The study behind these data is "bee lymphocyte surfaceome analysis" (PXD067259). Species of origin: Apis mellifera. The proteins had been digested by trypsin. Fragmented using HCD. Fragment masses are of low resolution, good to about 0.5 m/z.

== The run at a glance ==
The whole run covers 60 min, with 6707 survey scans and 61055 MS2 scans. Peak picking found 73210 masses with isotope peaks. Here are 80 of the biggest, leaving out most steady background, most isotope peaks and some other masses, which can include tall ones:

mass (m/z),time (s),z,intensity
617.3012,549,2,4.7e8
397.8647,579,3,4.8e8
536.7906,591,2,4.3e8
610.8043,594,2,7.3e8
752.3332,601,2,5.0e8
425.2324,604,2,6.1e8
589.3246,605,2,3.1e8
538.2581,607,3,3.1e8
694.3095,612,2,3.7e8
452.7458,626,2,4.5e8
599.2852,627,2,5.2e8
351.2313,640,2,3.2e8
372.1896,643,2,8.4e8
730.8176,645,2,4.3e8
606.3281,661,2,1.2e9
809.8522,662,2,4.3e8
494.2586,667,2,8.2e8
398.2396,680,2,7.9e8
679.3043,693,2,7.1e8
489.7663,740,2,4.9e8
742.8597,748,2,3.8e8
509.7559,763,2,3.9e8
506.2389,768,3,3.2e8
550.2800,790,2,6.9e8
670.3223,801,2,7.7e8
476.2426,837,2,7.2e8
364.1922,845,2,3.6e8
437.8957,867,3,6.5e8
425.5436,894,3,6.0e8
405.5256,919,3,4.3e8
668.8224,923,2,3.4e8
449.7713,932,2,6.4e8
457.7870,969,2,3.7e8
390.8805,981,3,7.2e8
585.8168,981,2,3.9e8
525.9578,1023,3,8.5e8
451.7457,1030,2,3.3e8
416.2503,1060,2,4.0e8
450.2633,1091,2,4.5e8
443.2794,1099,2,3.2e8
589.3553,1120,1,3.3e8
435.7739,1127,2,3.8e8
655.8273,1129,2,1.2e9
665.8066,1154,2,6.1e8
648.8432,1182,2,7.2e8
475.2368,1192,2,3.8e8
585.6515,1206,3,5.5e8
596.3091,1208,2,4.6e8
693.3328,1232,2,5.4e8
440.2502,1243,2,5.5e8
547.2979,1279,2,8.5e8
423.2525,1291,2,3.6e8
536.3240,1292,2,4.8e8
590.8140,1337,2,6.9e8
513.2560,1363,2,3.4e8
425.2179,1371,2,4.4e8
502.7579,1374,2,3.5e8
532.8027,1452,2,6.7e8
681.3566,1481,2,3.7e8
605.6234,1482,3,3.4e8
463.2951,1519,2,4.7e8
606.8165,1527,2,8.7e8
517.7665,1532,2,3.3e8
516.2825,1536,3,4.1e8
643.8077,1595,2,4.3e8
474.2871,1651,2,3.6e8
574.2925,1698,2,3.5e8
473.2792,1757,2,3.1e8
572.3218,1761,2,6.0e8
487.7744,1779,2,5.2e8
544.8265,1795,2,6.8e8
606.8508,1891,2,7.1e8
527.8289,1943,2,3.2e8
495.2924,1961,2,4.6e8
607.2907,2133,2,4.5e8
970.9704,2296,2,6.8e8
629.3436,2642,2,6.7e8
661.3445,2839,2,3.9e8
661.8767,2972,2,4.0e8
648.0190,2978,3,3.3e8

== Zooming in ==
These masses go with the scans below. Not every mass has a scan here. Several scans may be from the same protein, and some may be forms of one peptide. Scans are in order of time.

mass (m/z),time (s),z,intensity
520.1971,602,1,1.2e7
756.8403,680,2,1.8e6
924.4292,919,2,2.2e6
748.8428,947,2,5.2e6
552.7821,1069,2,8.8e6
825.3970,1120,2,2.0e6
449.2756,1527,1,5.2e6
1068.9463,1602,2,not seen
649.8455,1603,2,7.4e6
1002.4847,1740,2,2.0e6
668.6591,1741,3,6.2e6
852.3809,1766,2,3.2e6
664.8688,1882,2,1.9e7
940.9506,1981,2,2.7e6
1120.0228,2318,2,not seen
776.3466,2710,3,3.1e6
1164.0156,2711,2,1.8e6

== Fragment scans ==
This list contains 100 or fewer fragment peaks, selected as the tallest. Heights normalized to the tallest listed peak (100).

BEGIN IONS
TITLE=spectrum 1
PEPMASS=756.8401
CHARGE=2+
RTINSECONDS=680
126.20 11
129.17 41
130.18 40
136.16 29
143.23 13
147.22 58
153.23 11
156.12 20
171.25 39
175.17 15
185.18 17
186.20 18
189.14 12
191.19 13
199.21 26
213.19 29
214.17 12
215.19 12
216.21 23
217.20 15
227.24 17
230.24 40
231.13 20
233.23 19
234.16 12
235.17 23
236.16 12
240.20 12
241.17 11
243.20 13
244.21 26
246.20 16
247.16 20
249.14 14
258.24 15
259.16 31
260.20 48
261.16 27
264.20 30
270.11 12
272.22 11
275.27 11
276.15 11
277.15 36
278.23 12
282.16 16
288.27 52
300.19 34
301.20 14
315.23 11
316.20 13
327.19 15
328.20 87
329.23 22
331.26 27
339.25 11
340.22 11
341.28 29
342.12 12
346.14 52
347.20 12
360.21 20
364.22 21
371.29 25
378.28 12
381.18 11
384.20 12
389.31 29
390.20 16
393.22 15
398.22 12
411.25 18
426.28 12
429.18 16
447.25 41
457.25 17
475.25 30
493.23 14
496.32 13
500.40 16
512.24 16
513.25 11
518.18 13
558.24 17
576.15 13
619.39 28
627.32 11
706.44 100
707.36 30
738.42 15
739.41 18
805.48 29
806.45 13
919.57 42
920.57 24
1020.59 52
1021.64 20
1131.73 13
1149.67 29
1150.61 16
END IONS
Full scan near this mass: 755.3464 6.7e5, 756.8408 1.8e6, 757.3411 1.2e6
Best candidate: ESM[+15.9949]ETNVSTEEIK
Estimated confidence: 99%
From: Titin (LOC724192, A0A7M7FXL2)
Peaks accounted for: y1 at 147.22; y2 at 260.20; y3 at 389.31; y5 at 619.39; y6 at 706.44; y7 at 805.48; y8 at 919.57; y9 at 1020.59; y10 at 1149.67; b2 at 217.20; b3 at 364.22; b4 at 493.23; y1-H2O at 129.17; y2-NH3 at 243.20; y3-H2O at 371.29; b2-H2O at 199.21; b3-H2O at 346.14; b4-H2O at 475.25; a2 at 189.14; y6 iso1 at 707.36; y7 iso1 at 806.45; y8 iso1 at 920.57; y9 iso1 at 1021.64; y10 iso1 at 1150.61

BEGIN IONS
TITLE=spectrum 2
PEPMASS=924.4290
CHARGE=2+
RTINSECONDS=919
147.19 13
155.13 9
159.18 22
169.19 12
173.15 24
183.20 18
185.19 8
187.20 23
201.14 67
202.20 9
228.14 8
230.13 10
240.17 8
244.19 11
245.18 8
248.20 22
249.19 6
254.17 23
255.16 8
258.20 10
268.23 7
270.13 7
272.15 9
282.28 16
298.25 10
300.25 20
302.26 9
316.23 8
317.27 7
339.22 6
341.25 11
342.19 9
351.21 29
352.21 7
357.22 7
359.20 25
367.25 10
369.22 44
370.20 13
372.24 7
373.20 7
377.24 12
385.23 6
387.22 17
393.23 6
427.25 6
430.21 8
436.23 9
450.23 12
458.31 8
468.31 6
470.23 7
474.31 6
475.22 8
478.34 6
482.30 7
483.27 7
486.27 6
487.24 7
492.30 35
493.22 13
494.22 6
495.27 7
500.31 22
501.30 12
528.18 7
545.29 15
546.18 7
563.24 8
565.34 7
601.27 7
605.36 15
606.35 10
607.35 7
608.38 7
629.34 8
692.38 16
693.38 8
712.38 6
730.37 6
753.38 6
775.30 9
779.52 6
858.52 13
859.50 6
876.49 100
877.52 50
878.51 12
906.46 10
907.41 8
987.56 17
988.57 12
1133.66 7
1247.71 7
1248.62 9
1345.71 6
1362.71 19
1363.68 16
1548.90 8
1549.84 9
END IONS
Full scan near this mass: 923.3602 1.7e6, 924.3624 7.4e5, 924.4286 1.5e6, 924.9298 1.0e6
Best candidate: EAVSVDNEQPSSIDETK
Estimated confidence: 99%
From: Titin (LOC724192, A0A7M7FXL2)
Peaks accounted for: y1 at 147.19; y2 at 248.20; y3 at 377.24; y4 at 492.30; y5 at 605.36; y6 at 692.38; y7 at 779.52; y8 at 876.49; y10 at 1133.66; y11 at 1247.71; y12 at 1362.71; y14 at 1548.90; b2 at 201.14; b3 at 300.25; b4 at 387.22; b5 at 486.27; b6 at 601.27; y2-H2O at 230.13; y4-H2O at 474.31; y4-NH3 at 475.22; y8-H2O at 858.52; y9-NH3 at 987.56; y12-NH3 at 1345.71; b2-H2O at 183.20; b3-H2O at 282.28; b4-H2O at 369.22; b5-H2O at 468.31; a2 at 173.15; a3 at 272.15; a5 at 458.31; a4 or y3-H2O at 359.20; b4-H2O iso1 at 370.20; y4 iso1 at 493.22; y6 iso1 at 693.38; y8 iso1 at 877.52; y9-NH3 iso1 at 988.57; y12 iso1 at 1363.68; y14 iso1 at 1549.84

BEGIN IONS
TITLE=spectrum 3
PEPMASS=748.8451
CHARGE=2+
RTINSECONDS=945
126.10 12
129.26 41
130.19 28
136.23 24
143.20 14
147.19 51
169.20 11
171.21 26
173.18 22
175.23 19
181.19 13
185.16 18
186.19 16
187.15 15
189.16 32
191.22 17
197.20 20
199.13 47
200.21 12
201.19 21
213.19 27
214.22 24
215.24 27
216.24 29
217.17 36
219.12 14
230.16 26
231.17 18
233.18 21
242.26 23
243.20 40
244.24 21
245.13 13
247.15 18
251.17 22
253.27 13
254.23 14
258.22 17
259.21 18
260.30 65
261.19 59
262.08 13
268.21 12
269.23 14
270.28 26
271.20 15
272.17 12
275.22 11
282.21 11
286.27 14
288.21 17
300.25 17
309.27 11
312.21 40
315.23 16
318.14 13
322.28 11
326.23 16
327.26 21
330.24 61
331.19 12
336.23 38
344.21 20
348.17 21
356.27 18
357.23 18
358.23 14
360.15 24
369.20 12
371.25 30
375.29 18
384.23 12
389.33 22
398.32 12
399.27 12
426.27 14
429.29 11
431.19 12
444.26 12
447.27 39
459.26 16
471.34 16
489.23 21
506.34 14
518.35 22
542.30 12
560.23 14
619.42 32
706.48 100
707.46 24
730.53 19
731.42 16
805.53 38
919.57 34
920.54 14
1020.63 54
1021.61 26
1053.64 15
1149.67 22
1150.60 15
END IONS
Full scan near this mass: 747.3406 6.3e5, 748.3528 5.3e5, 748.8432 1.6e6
Relative to scan 1, this peptide measures about 15.99 Da lighter. The peaks in common include that scan's y2, y3, y5, y6, y7, y8, y9 and y10. Moved by the same mass: that scan's b3 to 348.17.
Best candidate: ESMETNVSTEEIK
Estimated confidence: 99%
From: Titin (LOC724192, A0A7M7FXL2)
Peaks accounted for: y1 at 147.19; y2 at 260.30; y3 at 389.33; y4 at 518.35; y5 at 619.42; y6 at 706.48; y7 at 805.53; y8 at 919.57; y9 at 1020.63; y10 at 1149.67; b2 at 217.17; b3 at 348.17; y1-H2O at 129.26; y2-H2O at 242.26; b2-H2O at 199.13; b3-H2O at 330.24; b4-H2O at 459.26; b5-H2O at 560.23; a2 at 189.16; y6 iso1 at 707.46; y8 iso1 at 920.54; y9 iso1 at 1021.61; y10 iso1 at 1150.60

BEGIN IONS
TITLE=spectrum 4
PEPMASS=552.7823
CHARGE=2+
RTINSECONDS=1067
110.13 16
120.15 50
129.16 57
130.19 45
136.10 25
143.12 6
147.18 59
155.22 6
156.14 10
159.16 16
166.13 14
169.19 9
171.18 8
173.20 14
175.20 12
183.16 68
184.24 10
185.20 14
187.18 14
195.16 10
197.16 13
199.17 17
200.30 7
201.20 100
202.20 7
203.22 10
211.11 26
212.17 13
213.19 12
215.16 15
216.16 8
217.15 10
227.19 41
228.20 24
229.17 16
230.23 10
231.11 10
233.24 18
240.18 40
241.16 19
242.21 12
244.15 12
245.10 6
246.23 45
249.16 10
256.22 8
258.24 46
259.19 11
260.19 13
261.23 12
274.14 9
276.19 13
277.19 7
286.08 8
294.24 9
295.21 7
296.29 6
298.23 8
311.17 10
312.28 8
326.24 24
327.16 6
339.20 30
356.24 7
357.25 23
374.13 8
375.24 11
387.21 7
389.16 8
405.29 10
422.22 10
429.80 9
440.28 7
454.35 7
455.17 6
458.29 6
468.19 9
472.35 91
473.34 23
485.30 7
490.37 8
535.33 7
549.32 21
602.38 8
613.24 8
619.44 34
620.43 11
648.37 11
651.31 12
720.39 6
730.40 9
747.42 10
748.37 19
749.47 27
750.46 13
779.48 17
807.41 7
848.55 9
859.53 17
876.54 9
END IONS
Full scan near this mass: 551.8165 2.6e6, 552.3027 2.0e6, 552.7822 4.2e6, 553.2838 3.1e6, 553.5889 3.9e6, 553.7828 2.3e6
Best candidate: EVQEFPEVK
Estimated confidence: 99%
From: Titin (LOC724192, A0A7M7FXL2)
Peaks accounted for: y1 at 147.18; y2 at 246.23; y3 at 375.24; y4 at 472.35; y5 at 619.44; y6 at 748.37; y7 at 876.54; b3 at 357.25; b6 at 730.40; y1-H2O at 129.16; y4-H2O at 454.35; y5-NH3 at 602.38; b2-H2O at 211.11; b3-H2O at 339.20; a2 at 201.20; a4 at 458.29; b7 or y7-NH3 at 859.53; imm F at 120.15; y4 iso1 at 473.34; y5 iso1 at 620.43

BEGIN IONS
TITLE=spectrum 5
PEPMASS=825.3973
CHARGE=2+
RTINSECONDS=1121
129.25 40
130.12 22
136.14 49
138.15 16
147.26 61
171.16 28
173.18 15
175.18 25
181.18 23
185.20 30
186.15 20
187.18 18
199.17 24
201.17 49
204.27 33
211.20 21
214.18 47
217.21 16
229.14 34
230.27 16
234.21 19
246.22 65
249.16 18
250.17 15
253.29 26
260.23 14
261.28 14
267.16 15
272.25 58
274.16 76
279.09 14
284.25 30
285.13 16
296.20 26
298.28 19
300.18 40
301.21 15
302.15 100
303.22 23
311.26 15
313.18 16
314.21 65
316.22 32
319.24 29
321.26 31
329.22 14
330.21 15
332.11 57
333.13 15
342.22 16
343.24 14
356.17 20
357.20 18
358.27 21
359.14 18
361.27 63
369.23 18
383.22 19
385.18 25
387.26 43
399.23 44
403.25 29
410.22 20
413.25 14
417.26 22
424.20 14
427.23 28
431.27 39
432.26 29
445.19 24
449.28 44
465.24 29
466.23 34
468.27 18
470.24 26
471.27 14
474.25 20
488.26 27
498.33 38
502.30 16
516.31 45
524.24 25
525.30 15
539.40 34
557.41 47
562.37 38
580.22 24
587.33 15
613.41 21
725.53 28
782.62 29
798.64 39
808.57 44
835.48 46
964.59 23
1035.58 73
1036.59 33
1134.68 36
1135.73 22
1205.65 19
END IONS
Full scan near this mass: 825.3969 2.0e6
Best candidate: ESDLAVAESGEIQSSK
Estimated confidence: 99%
From: Titin (LOC724192, A0A7M7FXL2)
Peaks accounted for: y1 at 147.26; y2 at 234.21; y3 at 321.26; y4 at 449.28; y5 at 562.37; y8 at 835.48; y9 at 964.59; y10 at 1035.58; y11 at 1134.68; y12 at 1205.65; b3 at 332.11; b4 at 445.19; b5 at 516.31; y1-H2O at 129.25; b2-H2O at 199.17; b3-H2O at 314.21; b4-H2O at 427.23; b5-H2O at 498.33; a4 at 417.26; a5 at 488.26; a6 at 587.33; b2 or y2-NH3 at 217.21; y10 iso1 at 1036.59; y11 iso1 at 1135.73

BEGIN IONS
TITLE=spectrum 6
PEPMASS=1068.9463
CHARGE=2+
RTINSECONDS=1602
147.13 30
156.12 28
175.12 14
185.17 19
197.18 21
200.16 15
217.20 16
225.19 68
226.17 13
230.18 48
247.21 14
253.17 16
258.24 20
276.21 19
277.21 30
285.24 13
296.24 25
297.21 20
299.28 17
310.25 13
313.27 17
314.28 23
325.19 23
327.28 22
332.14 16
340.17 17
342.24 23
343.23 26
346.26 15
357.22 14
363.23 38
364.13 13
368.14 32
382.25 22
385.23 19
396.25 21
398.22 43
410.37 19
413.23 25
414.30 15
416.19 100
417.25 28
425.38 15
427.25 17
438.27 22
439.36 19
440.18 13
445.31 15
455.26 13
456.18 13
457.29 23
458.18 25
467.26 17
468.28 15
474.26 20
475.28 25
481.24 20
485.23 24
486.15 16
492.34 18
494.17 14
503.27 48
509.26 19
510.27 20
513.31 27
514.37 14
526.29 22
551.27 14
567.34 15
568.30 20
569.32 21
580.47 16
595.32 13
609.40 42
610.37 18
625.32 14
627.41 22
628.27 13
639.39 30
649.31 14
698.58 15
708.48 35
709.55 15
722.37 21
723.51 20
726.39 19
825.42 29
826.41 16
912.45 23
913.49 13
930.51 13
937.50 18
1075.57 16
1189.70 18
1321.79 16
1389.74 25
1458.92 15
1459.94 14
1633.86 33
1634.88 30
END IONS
Best candidate: YDHSPFAENYSGEFESEK at M+1
Estimated confidence: 99%
From: Titin (LOC724192, A0A7M7FXL2)
Peaks accounted for: y1 at 147.13; y2 at 276.21; y3 at 363.23; y4 at 492.34; y5 at 639.39; y7 at 825.42; y8 at 912.45; y9 at 1075.57; y10 at 1189.70; y10²⁺ at 595.32; y12 at 1389.74; y14 at 1633.86; b3 at 416.19; b4 at 503.27; y2-H2O at 258.24; y3-NH3 at 346.26; y4-H2O at 474.26; b3-H2O at 398.22; b4-H2O at 485.23; a4 or y4-NH3 at 475.28; y3 iso1 at 364.13; b3 iso1 at 417.25; y7 iso1 at 826.41; y8 iso1 at 913.49; y14 iso1 at 1634.88

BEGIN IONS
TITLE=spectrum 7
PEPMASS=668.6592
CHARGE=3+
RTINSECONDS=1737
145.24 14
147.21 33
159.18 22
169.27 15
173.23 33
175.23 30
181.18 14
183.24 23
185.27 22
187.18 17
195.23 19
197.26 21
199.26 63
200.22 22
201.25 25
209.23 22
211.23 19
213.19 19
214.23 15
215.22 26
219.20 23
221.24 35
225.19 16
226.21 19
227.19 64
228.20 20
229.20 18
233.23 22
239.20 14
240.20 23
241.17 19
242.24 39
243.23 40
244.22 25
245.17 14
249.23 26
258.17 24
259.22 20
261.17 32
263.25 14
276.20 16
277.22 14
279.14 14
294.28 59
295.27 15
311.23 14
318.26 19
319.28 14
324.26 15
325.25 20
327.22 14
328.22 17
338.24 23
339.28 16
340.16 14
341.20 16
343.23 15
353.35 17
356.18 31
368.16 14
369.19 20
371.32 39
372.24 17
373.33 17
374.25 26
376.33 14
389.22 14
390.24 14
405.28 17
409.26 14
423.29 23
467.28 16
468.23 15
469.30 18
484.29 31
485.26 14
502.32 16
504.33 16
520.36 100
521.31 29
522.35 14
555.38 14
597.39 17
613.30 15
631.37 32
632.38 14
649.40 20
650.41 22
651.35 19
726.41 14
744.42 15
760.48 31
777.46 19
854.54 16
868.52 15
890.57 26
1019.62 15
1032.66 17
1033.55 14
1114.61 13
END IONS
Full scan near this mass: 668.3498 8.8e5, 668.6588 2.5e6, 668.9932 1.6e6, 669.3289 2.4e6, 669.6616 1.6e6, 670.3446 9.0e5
Best candidate: LKEPEEQMEIQEPEFK
Estimated confidence: 99%
From: Titin (LOC724192, A0A7M7FXL2)
Peaks accounted for: y1 at 147.21; y2 at 294.28; y3 at 423.29; y4 at 520.36; y5 at 649.40; y6 at 777.46; y7 at 890.57; y8 at 1019.62; b2 at 242.24; b3 at 371.32; b5 at 597.39; b6 at 726.41; b7 at 854.54; b9 at 1114.61; y3-H2O at 405.28; y4-H2O at 502.32; b2-NH3 at 225.19; b8-H2O²⁺ at 484.29; y4 iso1 at 521.31

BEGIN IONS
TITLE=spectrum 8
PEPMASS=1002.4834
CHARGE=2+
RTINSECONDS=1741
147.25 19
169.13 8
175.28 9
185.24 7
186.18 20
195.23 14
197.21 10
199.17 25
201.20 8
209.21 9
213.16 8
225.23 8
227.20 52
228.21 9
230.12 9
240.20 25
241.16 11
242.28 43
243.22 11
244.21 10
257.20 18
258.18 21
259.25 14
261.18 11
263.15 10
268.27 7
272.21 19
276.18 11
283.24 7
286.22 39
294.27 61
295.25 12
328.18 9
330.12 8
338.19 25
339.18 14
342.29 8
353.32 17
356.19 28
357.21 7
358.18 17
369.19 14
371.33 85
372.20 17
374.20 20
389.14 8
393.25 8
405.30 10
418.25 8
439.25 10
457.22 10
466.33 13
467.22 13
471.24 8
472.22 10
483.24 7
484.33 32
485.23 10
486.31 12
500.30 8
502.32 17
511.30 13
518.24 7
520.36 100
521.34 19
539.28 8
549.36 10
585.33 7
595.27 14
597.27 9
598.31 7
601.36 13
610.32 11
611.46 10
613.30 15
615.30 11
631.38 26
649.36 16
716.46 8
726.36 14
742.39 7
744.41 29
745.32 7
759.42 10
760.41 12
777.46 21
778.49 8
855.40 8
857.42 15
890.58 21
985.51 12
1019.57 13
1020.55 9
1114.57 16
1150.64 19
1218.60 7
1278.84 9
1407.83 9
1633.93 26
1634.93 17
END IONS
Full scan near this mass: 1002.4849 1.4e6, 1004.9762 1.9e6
Same neutral mass as scan 7, in a different charge state and at about the same time. Recurring here: that scan's b9, y1, y2, y4, y5, y6, y7 and y8.
Best candidate: LKEPEEQMEIQEPEFK
Estimated confidence: 99%
From: Titin (LOC724192, A0A7M7FXL2)
Peaks accounted for: y1 at 147.25; y2 at 294.27; y4 at 520.36; y5 at 649.36; y6 at 777.46; y7 at 890.58; y8 at 1019.57; y9 at 1150.64; y10 at 1278.84; y11 at 1407.83; y13 at 1633.93; b2 at 242.28; b3 at 371.33; b5 at 597.27; b6 at 726.36; b8 at 985.51; b9 at 1114.57; y2-H2O at 276.18; y3-H2O at 405.30; y4-H2O at 502.32; y6-H2O at 759.42; b2-NH3 at 225.23; b3-H2O at 353.32; b8-H2O²⁺ at 484.33; b3 iso1 at 372.20; y4 iso1 at 521.34; y6 iso1 at 778.49; y8 iso1 at 1020.55; y13 iso1 at 1634.93

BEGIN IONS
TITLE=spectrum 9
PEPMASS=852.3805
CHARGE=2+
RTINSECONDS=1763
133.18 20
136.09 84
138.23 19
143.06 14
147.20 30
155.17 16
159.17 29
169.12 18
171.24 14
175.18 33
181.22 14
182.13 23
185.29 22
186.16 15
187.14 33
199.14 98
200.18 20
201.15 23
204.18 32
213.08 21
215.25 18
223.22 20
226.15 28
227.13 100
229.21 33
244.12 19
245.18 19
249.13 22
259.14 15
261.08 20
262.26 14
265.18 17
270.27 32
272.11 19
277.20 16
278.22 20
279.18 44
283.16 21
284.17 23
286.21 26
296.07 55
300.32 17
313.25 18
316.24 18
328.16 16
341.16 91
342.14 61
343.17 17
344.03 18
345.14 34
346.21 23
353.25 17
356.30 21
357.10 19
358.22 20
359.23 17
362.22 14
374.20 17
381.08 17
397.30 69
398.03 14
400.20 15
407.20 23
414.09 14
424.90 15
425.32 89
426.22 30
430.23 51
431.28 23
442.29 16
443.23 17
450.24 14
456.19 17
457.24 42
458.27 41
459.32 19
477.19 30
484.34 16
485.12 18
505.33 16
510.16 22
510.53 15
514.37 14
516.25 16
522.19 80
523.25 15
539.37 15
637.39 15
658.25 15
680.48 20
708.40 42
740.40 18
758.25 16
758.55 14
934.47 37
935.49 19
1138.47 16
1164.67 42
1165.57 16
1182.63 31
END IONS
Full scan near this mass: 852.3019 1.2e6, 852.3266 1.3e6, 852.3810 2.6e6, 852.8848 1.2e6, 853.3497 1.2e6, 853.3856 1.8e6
Best candidate: SSLHPDAPEFTPENY
Estimated confidence: 99%
From: Titin (LOC724192, A0A7M7FXL2)
Peaks accounted for: y1 at 182.13; y2 at 296.07; b2 at 175.18; b6 at 637.39; b7 at 708.40; b9 at 934.47; y2-H2O at 278.22; b3-H2O at 270.27; a2 at 147.20; a4 at 397.30; b4-H2O or y3-H2O at 407.20; y3 or b4 at 425.32; y4 or b5 at 522.19; y10 or b11 at 1182.63; imm Y at 136.09; b9 iso1 at 935.49

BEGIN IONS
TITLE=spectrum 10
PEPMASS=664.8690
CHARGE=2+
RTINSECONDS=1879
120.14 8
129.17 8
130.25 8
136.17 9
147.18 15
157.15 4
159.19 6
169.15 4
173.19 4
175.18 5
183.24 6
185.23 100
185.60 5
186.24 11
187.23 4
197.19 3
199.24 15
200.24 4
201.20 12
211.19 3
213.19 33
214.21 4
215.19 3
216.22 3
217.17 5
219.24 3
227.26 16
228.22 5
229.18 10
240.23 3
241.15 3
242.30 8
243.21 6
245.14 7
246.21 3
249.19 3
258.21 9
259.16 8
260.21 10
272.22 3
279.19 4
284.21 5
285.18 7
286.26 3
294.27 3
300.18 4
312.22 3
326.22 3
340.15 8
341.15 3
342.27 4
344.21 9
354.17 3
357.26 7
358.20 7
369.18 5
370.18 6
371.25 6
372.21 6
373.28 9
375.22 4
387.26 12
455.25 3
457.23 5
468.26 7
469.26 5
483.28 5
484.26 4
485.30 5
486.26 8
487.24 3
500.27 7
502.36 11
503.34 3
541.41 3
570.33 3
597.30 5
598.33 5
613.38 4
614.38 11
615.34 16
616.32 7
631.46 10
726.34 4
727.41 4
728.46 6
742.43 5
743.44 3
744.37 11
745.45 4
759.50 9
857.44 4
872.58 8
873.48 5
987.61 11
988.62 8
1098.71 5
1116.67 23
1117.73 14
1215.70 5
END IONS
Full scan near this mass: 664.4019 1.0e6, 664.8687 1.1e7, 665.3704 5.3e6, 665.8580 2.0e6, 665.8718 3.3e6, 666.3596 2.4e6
Best candidate: IVEDLQEEIIK
Estimated confidence: 99%
From: Titin (LOC724192, A0A7M7FXL2)
Peaks accounted for: y1 at 147.18; y2 at 260.21; y3 at 373.28; y4 at 502.36; y5 at 631.46; y6 at 759.50; y7 at 872.58; y8 at 987.61; y9 at 1116.67; y10 at 1215.70; b2 at 213.19; b3 at 342.27; b4 at 457.23; b5 at 570.33; y1-H2O at 129.17; y2-H2O at 242.30; y5-H2O at 613.38; y5-NH3 at 614.38; y6-NH3 at 742.43; y9-H2O at 1098.71; a2 at 185.23; y4 iso1 at 503.34; y6-NH3 iso1 at 743.44; y7 iso1 at 873.48; y8 iso1 at 988.62; y9 iso1 at 1117.73

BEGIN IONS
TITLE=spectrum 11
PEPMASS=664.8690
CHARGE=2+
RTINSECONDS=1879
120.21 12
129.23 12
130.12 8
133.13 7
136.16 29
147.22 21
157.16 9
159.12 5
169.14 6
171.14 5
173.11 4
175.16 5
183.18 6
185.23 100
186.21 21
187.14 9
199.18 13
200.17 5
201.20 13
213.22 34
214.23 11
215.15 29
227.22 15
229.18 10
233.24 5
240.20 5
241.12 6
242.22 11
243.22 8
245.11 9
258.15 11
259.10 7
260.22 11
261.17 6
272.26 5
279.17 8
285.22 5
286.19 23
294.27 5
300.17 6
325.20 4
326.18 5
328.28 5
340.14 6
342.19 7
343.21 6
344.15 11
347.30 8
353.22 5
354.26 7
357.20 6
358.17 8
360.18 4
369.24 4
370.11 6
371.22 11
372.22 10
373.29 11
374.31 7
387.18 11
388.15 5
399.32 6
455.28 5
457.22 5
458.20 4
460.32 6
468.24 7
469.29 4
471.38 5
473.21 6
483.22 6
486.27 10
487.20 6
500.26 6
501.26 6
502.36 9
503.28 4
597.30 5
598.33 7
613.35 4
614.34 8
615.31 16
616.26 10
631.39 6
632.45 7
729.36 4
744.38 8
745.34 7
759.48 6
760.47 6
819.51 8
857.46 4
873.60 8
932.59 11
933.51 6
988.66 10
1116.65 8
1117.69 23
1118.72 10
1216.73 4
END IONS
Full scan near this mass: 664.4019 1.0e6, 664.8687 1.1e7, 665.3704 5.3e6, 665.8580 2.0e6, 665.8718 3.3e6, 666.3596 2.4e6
Same precursor as scan 10 and at about the same time. The peaks in common include that scan's b4, y1, y2, y3, y4, y5, y6 and y9.
Best candidate: IVEDLQEEIIK
Estimated confidence: 99%
From: Titin (LOC724192, A0A7M7FXL2)
Peaks accounted for: y1 at 147.22; y2 at 260.22; y3 at 373.29; y4 at 502.36; y5 at 631.39; y6 at 759.48; y9 at 1116.65; b2 at 213.22; b3 at 342.19; b4 at 457.22; y1-H2O at 129.23; y2-H2O at 242.22; y5-H2O at 613.35; y5-NH3 at 614.34; a2 at 185.23

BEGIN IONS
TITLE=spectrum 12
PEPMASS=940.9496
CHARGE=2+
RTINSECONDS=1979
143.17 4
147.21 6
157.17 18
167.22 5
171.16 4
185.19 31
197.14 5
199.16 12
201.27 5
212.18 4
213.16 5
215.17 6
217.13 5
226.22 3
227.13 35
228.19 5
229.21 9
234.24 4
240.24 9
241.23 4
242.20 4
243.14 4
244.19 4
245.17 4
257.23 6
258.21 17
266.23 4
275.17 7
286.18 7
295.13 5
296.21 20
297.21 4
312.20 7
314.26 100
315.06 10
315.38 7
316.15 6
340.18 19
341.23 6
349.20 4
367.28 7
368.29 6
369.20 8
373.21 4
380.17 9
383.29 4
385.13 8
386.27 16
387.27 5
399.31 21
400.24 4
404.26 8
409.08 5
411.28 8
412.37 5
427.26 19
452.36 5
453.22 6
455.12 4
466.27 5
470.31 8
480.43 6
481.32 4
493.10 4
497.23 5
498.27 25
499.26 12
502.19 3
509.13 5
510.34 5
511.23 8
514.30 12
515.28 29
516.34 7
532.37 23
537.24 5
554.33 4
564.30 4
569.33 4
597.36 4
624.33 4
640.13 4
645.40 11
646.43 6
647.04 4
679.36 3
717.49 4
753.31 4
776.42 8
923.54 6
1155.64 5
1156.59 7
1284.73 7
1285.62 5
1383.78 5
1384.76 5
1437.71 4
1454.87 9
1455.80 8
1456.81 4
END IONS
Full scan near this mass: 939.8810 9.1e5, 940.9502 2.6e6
Best candidate: SPEIAVESEYMIQEQK
Estimated confidence: 99%
From: Titin (LOC724192, A0A7M7FXL2)
Peaks accounted for: y1 at 147.21; y2 at 275.17; y3 at 404.26; y4 at 532.37; y5 at 645.40; y6 at 776.42; y9 at 1155.64; y10 at 1284.73; y11 at 1383.78; y12 at 1454.87; b2 at 185.19; b3 at 314.26; b4 at 427.26; b5 at 498.27; b6 at 597.36; y2-H2O at 257.23; y2-NH3 at 258.21; y3-H2O at 386.27; y4-H2O at 514.30; y4-NH3 at 515.28; y12-NH3 at 1437.71; b2-H2O at 167.22; b3-H2O at 296.21; b5-H2O at 480.43; a2 at 157.17; a3 at 286.18; a4 at 399.31; a5 at 470.31; y4-NH3 iso1 at 516.34; y5 iso1 at 646.43; y10 iso1 at 1285.62; y11 iso1 at 1384.76; y12 iso1 at 1455.80

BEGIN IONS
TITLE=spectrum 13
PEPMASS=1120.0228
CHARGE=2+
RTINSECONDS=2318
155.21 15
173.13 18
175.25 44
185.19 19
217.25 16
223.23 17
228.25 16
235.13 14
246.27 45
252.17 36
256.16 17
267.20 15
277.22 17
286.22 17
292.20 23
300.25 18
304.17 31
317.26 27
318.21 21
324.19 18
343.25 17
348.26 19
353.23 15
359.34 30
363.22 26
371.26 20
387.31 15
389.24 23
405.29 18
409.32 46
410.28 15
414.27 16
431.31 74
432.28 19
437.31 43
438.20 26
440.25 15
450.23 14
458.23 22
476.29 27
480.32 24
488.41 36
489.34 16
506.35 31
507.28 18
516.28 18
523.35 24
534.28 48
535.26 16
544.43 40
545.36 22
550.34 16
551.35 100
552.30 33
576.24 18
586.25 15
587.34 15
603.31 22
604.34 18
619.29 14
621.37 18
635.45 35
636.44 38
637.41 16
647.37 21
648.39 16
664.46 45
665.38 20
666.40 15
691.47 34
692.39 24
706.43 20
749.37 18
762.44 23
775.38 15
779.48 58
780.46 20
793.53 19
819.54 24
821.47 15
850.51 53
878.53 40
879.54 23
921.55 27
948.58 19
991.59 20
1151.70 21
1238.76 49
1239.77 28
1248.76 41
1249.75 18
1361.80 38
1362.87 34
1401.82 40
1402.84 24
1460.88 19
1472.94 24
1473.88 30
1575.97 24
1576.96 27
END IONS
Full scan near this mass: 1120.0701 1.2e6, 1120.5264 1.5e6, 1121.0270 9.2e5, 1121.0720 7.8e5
Best candidate: ATTDSYQAYSTEAGSAFEIVK
Estimated confidence: 98%
From: Titin (LOC724192, A0A7M7FXL2)
Peaks accounted for: y3 at 359.34; y4 at 488.41; y5 at 635.45; y6 at 706.43; y7 at 793.53; y8 at 850.51; y9 at 921.55; y11 at 1151.70; y12 at 1238.76; y13 at 1401.82; y14 at 1472.94; b2 at 173.13; b4 at 389.24; b5 at 476.29; y2-H2O at 228.25; b2-H2O at 155.21; b3-H2O at 256.16; b4-H2O at 371.26; b5-H2O at 458.23; b6-H2O at 621.37; b7-H2O at 749.37; b8-NH3 at 821.47; y2 or a3 at 246.27; y12 iso1 at 1239.77; y13 iso1 at 1402.84

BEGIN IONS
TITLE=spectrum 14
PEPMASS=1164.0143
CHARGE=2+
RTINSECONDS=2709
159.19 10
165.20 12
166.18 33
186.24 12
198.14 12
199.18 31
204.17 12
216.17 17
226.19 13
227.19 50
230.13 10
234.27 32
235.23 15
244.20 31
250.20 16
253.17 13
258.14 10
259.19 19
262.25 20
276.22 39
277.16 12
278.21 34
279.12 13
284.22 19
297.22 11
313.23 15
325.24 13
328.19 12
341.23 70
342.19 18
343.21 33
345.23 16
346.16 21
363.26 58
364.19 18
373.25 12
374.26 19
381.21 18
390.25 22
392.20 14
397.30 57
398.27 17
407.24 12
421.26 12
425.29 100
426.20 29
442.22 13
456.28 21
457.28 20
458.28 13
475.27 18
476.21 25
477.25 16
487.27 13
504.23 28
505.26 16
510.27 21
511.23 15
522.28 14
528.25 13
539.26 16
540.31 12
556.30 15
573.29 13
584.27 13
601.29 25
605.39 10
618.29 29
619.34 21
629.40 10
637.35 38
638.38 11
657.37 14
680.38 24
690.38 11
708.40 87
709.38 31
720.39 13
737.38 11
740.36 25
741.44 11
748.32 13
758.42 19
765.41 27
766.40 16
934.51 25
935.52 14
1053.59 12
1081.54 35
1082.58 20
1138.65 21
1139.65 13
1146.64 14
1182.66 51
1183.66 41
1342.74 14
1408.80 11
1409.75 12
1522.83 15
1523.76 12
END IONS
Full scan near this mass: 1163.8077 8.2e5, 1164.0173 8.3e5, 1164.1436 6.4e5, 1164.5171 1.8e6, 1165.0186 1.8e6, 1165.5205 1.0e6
Compared with scan 9, this peptide measures about 623.27 Da heavier. The peaks in common include that scan's b6, b7 and b9.
Best candidate: SSLHPDAPEFTPENYNFQSF
Estimated confidence: 99%
From: Titin (LOC724192, A0A7M7FXL2)
Peaks accounted for: y1 at 166.18; y2 at 253.17; y3 at 381.21; y4 at 528.25; b4 at 425.29; b5 at 522.28; b6 at 637.35; b7 at 708.40; b9 at 934.51; b10 at 1081.54; b11 at 1182.66; b13 at 1408.80; y3-H2O at 363.26; y4-H2O at 510.27; b4-H2O at 407.24; b5-H2O at 504.23; b7-H2O at 690.38; a4 at 397.30; a7 at 680.38; a10 at 1053.59; b14 or y12 at 1522.83; b4 iso1 at 426.20; b6 iso1 at 638.38; b7 iso1 at 709.38; b9 iso1 at 935.52; b10 iso1 at 1082.58; b11 iso1 at 1183.66; b13 iso1 at 1409.75

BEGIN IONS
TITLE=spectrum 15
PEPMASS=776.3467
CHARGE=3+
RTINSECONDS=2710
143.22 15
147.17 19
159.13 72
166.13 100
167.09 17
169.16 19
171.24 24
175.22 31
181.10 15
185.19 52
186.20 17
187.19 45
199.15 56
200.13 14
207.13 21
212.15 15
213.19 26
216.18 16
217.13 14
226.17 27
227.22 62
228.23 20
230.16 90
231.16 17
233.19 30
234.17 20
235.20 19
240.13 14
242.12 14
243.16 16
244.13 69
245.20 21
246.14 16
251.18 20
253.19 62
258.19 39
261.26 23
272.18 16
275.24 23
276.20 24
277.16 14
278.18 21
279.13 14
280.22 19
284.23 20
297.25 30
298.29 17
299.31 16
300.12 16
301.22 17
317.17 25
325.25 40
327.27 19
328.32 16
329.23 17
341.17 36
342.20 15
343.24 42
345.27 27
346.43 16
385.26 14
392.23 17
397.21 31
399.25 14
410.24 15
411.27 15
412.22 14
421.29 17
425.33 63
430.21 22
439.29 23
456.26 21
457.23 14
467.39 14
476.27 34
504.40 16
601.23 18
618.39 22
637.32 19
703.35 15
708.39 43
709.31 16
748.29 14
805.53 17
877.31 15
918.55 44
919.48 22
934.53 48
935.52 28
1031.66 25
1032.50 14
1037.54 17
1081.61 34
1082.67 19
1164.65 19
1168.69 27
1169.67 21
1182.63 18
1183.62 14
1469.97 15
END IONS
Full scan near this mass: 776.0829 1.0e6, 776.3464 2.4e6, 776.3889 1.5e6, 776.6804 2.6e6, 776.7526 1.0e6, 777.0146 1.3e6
The same neutral mass as scan 14, at another charge and at about the same time. Shared peaks include scan 14's b4, b6, b7, b9, b11, y1 and y2.
Best candidate: SSLHPDAPEFTPENYNFQSF
Estimated confidence: 99%
From: Titin (LOC724192, A0A7M7FXL2)
Peaks accounted for: y1 at 166.13; y2 at 253.19; y7 at 919.48; b2 at 175.22; b4 at 425.33; b4²⁺ at 213.19; b6 at 637.32; b7 at 708.39; b9 at 934.53; b11 at 1182.63; b11-H2O at 1164.65; a2 at 147.17; y6 or b8 at 805.53; b10 or b19²⁺ at 1081.61; b7 iso1 at 709.31; b9 iso1 at 935.52; b11 iso1 at 1183.62

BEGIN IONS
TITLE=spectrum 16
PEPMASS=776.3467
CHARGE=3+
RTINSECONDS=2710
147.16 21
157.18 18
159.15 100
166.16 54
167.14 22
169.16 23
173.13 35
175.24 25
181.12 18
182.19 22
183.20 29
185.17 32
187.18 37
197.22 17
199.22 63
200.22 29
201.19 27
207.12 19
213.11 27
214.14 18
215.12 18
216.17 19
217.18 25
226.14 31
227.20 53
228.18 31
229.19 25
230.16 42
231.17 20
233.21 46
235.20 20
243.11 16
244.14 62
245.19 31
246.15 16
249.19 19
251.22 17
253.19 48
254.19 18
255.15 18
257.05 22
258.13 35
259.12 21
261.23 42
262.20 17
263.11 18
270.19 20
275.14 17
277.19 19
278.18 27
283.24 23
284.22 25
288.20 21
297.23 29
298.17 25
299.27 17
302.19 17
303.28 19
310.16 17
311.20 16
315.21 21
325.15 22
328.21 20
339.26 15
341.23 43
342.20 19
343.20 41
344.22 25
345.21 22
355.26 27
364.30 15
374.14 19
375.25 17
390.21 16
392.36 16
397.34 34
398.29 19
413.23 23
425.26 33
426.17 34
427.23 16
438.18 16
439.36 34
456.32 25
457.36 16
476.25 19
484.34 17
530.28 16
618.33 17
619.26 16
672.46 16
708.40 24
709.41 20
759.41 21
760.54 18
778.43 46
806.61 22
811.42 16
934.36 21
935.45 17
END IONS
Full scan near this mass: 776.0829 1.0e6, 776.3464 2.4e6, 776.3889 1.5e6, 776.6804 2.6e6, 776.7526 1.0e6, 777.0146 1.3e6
Same precursor as scan 15 and at about the same time. Recurring here: scan 15's b2, b4, b7, b9, y1 and y2.
Best candidate: SSLHPDAPEFTPENYNFQSF
Estimated confidence: 65%
From: Titin (LOC724192, A0A7M7FXL2), if the peptide is right
Peaks accounted for: y1 at 166.16; y2 at 253.19; b2 at 175.24; b3 at 288.20; b4 at 425.26; b7 at 708.40; b9 at 934.36; b3-H2O at 270.19; a2 at 147.16

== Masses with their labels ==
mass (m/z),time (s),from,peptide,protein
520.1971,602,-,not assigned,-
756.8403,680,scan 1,ESM[+15.9949]ETNVSTEEIK,Titin (A0A7M7FXL2)
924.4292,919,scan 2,EAVSVDNEQPSSIDETK,Titin (A0A7M7FXL2)
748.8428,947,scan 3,ESMETNVSTEEIK,Titin (A0A7M7FXL2)
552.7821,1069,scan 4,EVQEFPEVK,Titin (A0A7M7FXL2)
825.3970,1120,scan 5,ESDLAVAESGEIQSSK,Titin (A0A7M7FXL2)
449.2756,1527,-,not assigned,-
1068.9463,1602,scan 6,YDHSPFAENYSGEFESEK at M+1,Titin (A0A7M7FXL2)
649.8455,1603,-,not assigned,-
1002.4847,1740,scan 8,LKEPEEQMEIQEPEFK,Titin (A0A7M7FXL2)
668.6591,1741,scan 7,LKEPEEQMEIQEPEFK,Titin (A0A7M7FXL2)
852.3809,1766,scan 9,SSLHPDAPEFTPENY,Titin (A0A7M7FXL2)
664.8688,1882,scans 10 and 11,IVEDLQEEIIK,Titin (A0A7M7FXL2)
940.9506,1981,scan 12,SPEIAVESEYMIQEQK,Titin (A0A7M7FXL2)
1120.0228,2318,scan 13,ATTDSYQAYSTEAGSAFEIVK,Titin (A0A7M7FXL2)
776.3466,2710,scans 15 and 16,SSLHPDAPEFTPENYNFQSF,Titin (A0A7M7FXL2)
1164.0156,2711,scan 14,SSLHPDAPEFTPENYNFQSF,Titin (A0A7M7FXL2)

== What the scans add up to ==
- Scans 1, 2, 3, 4, 5, 6, 7, 8, 9, 10, 11, 12, 13, 14 and 15: 11 peptides of Titin (LOC724192, A0A7M7FXL2). These scans cover residues 1078-1112, 1152-1167, 1171-1190, 1202-1222, 1320-1332, 1373-1383, 1396-1420 and 1432-1447 of its 1989 residues. Scan 16 may belong here too.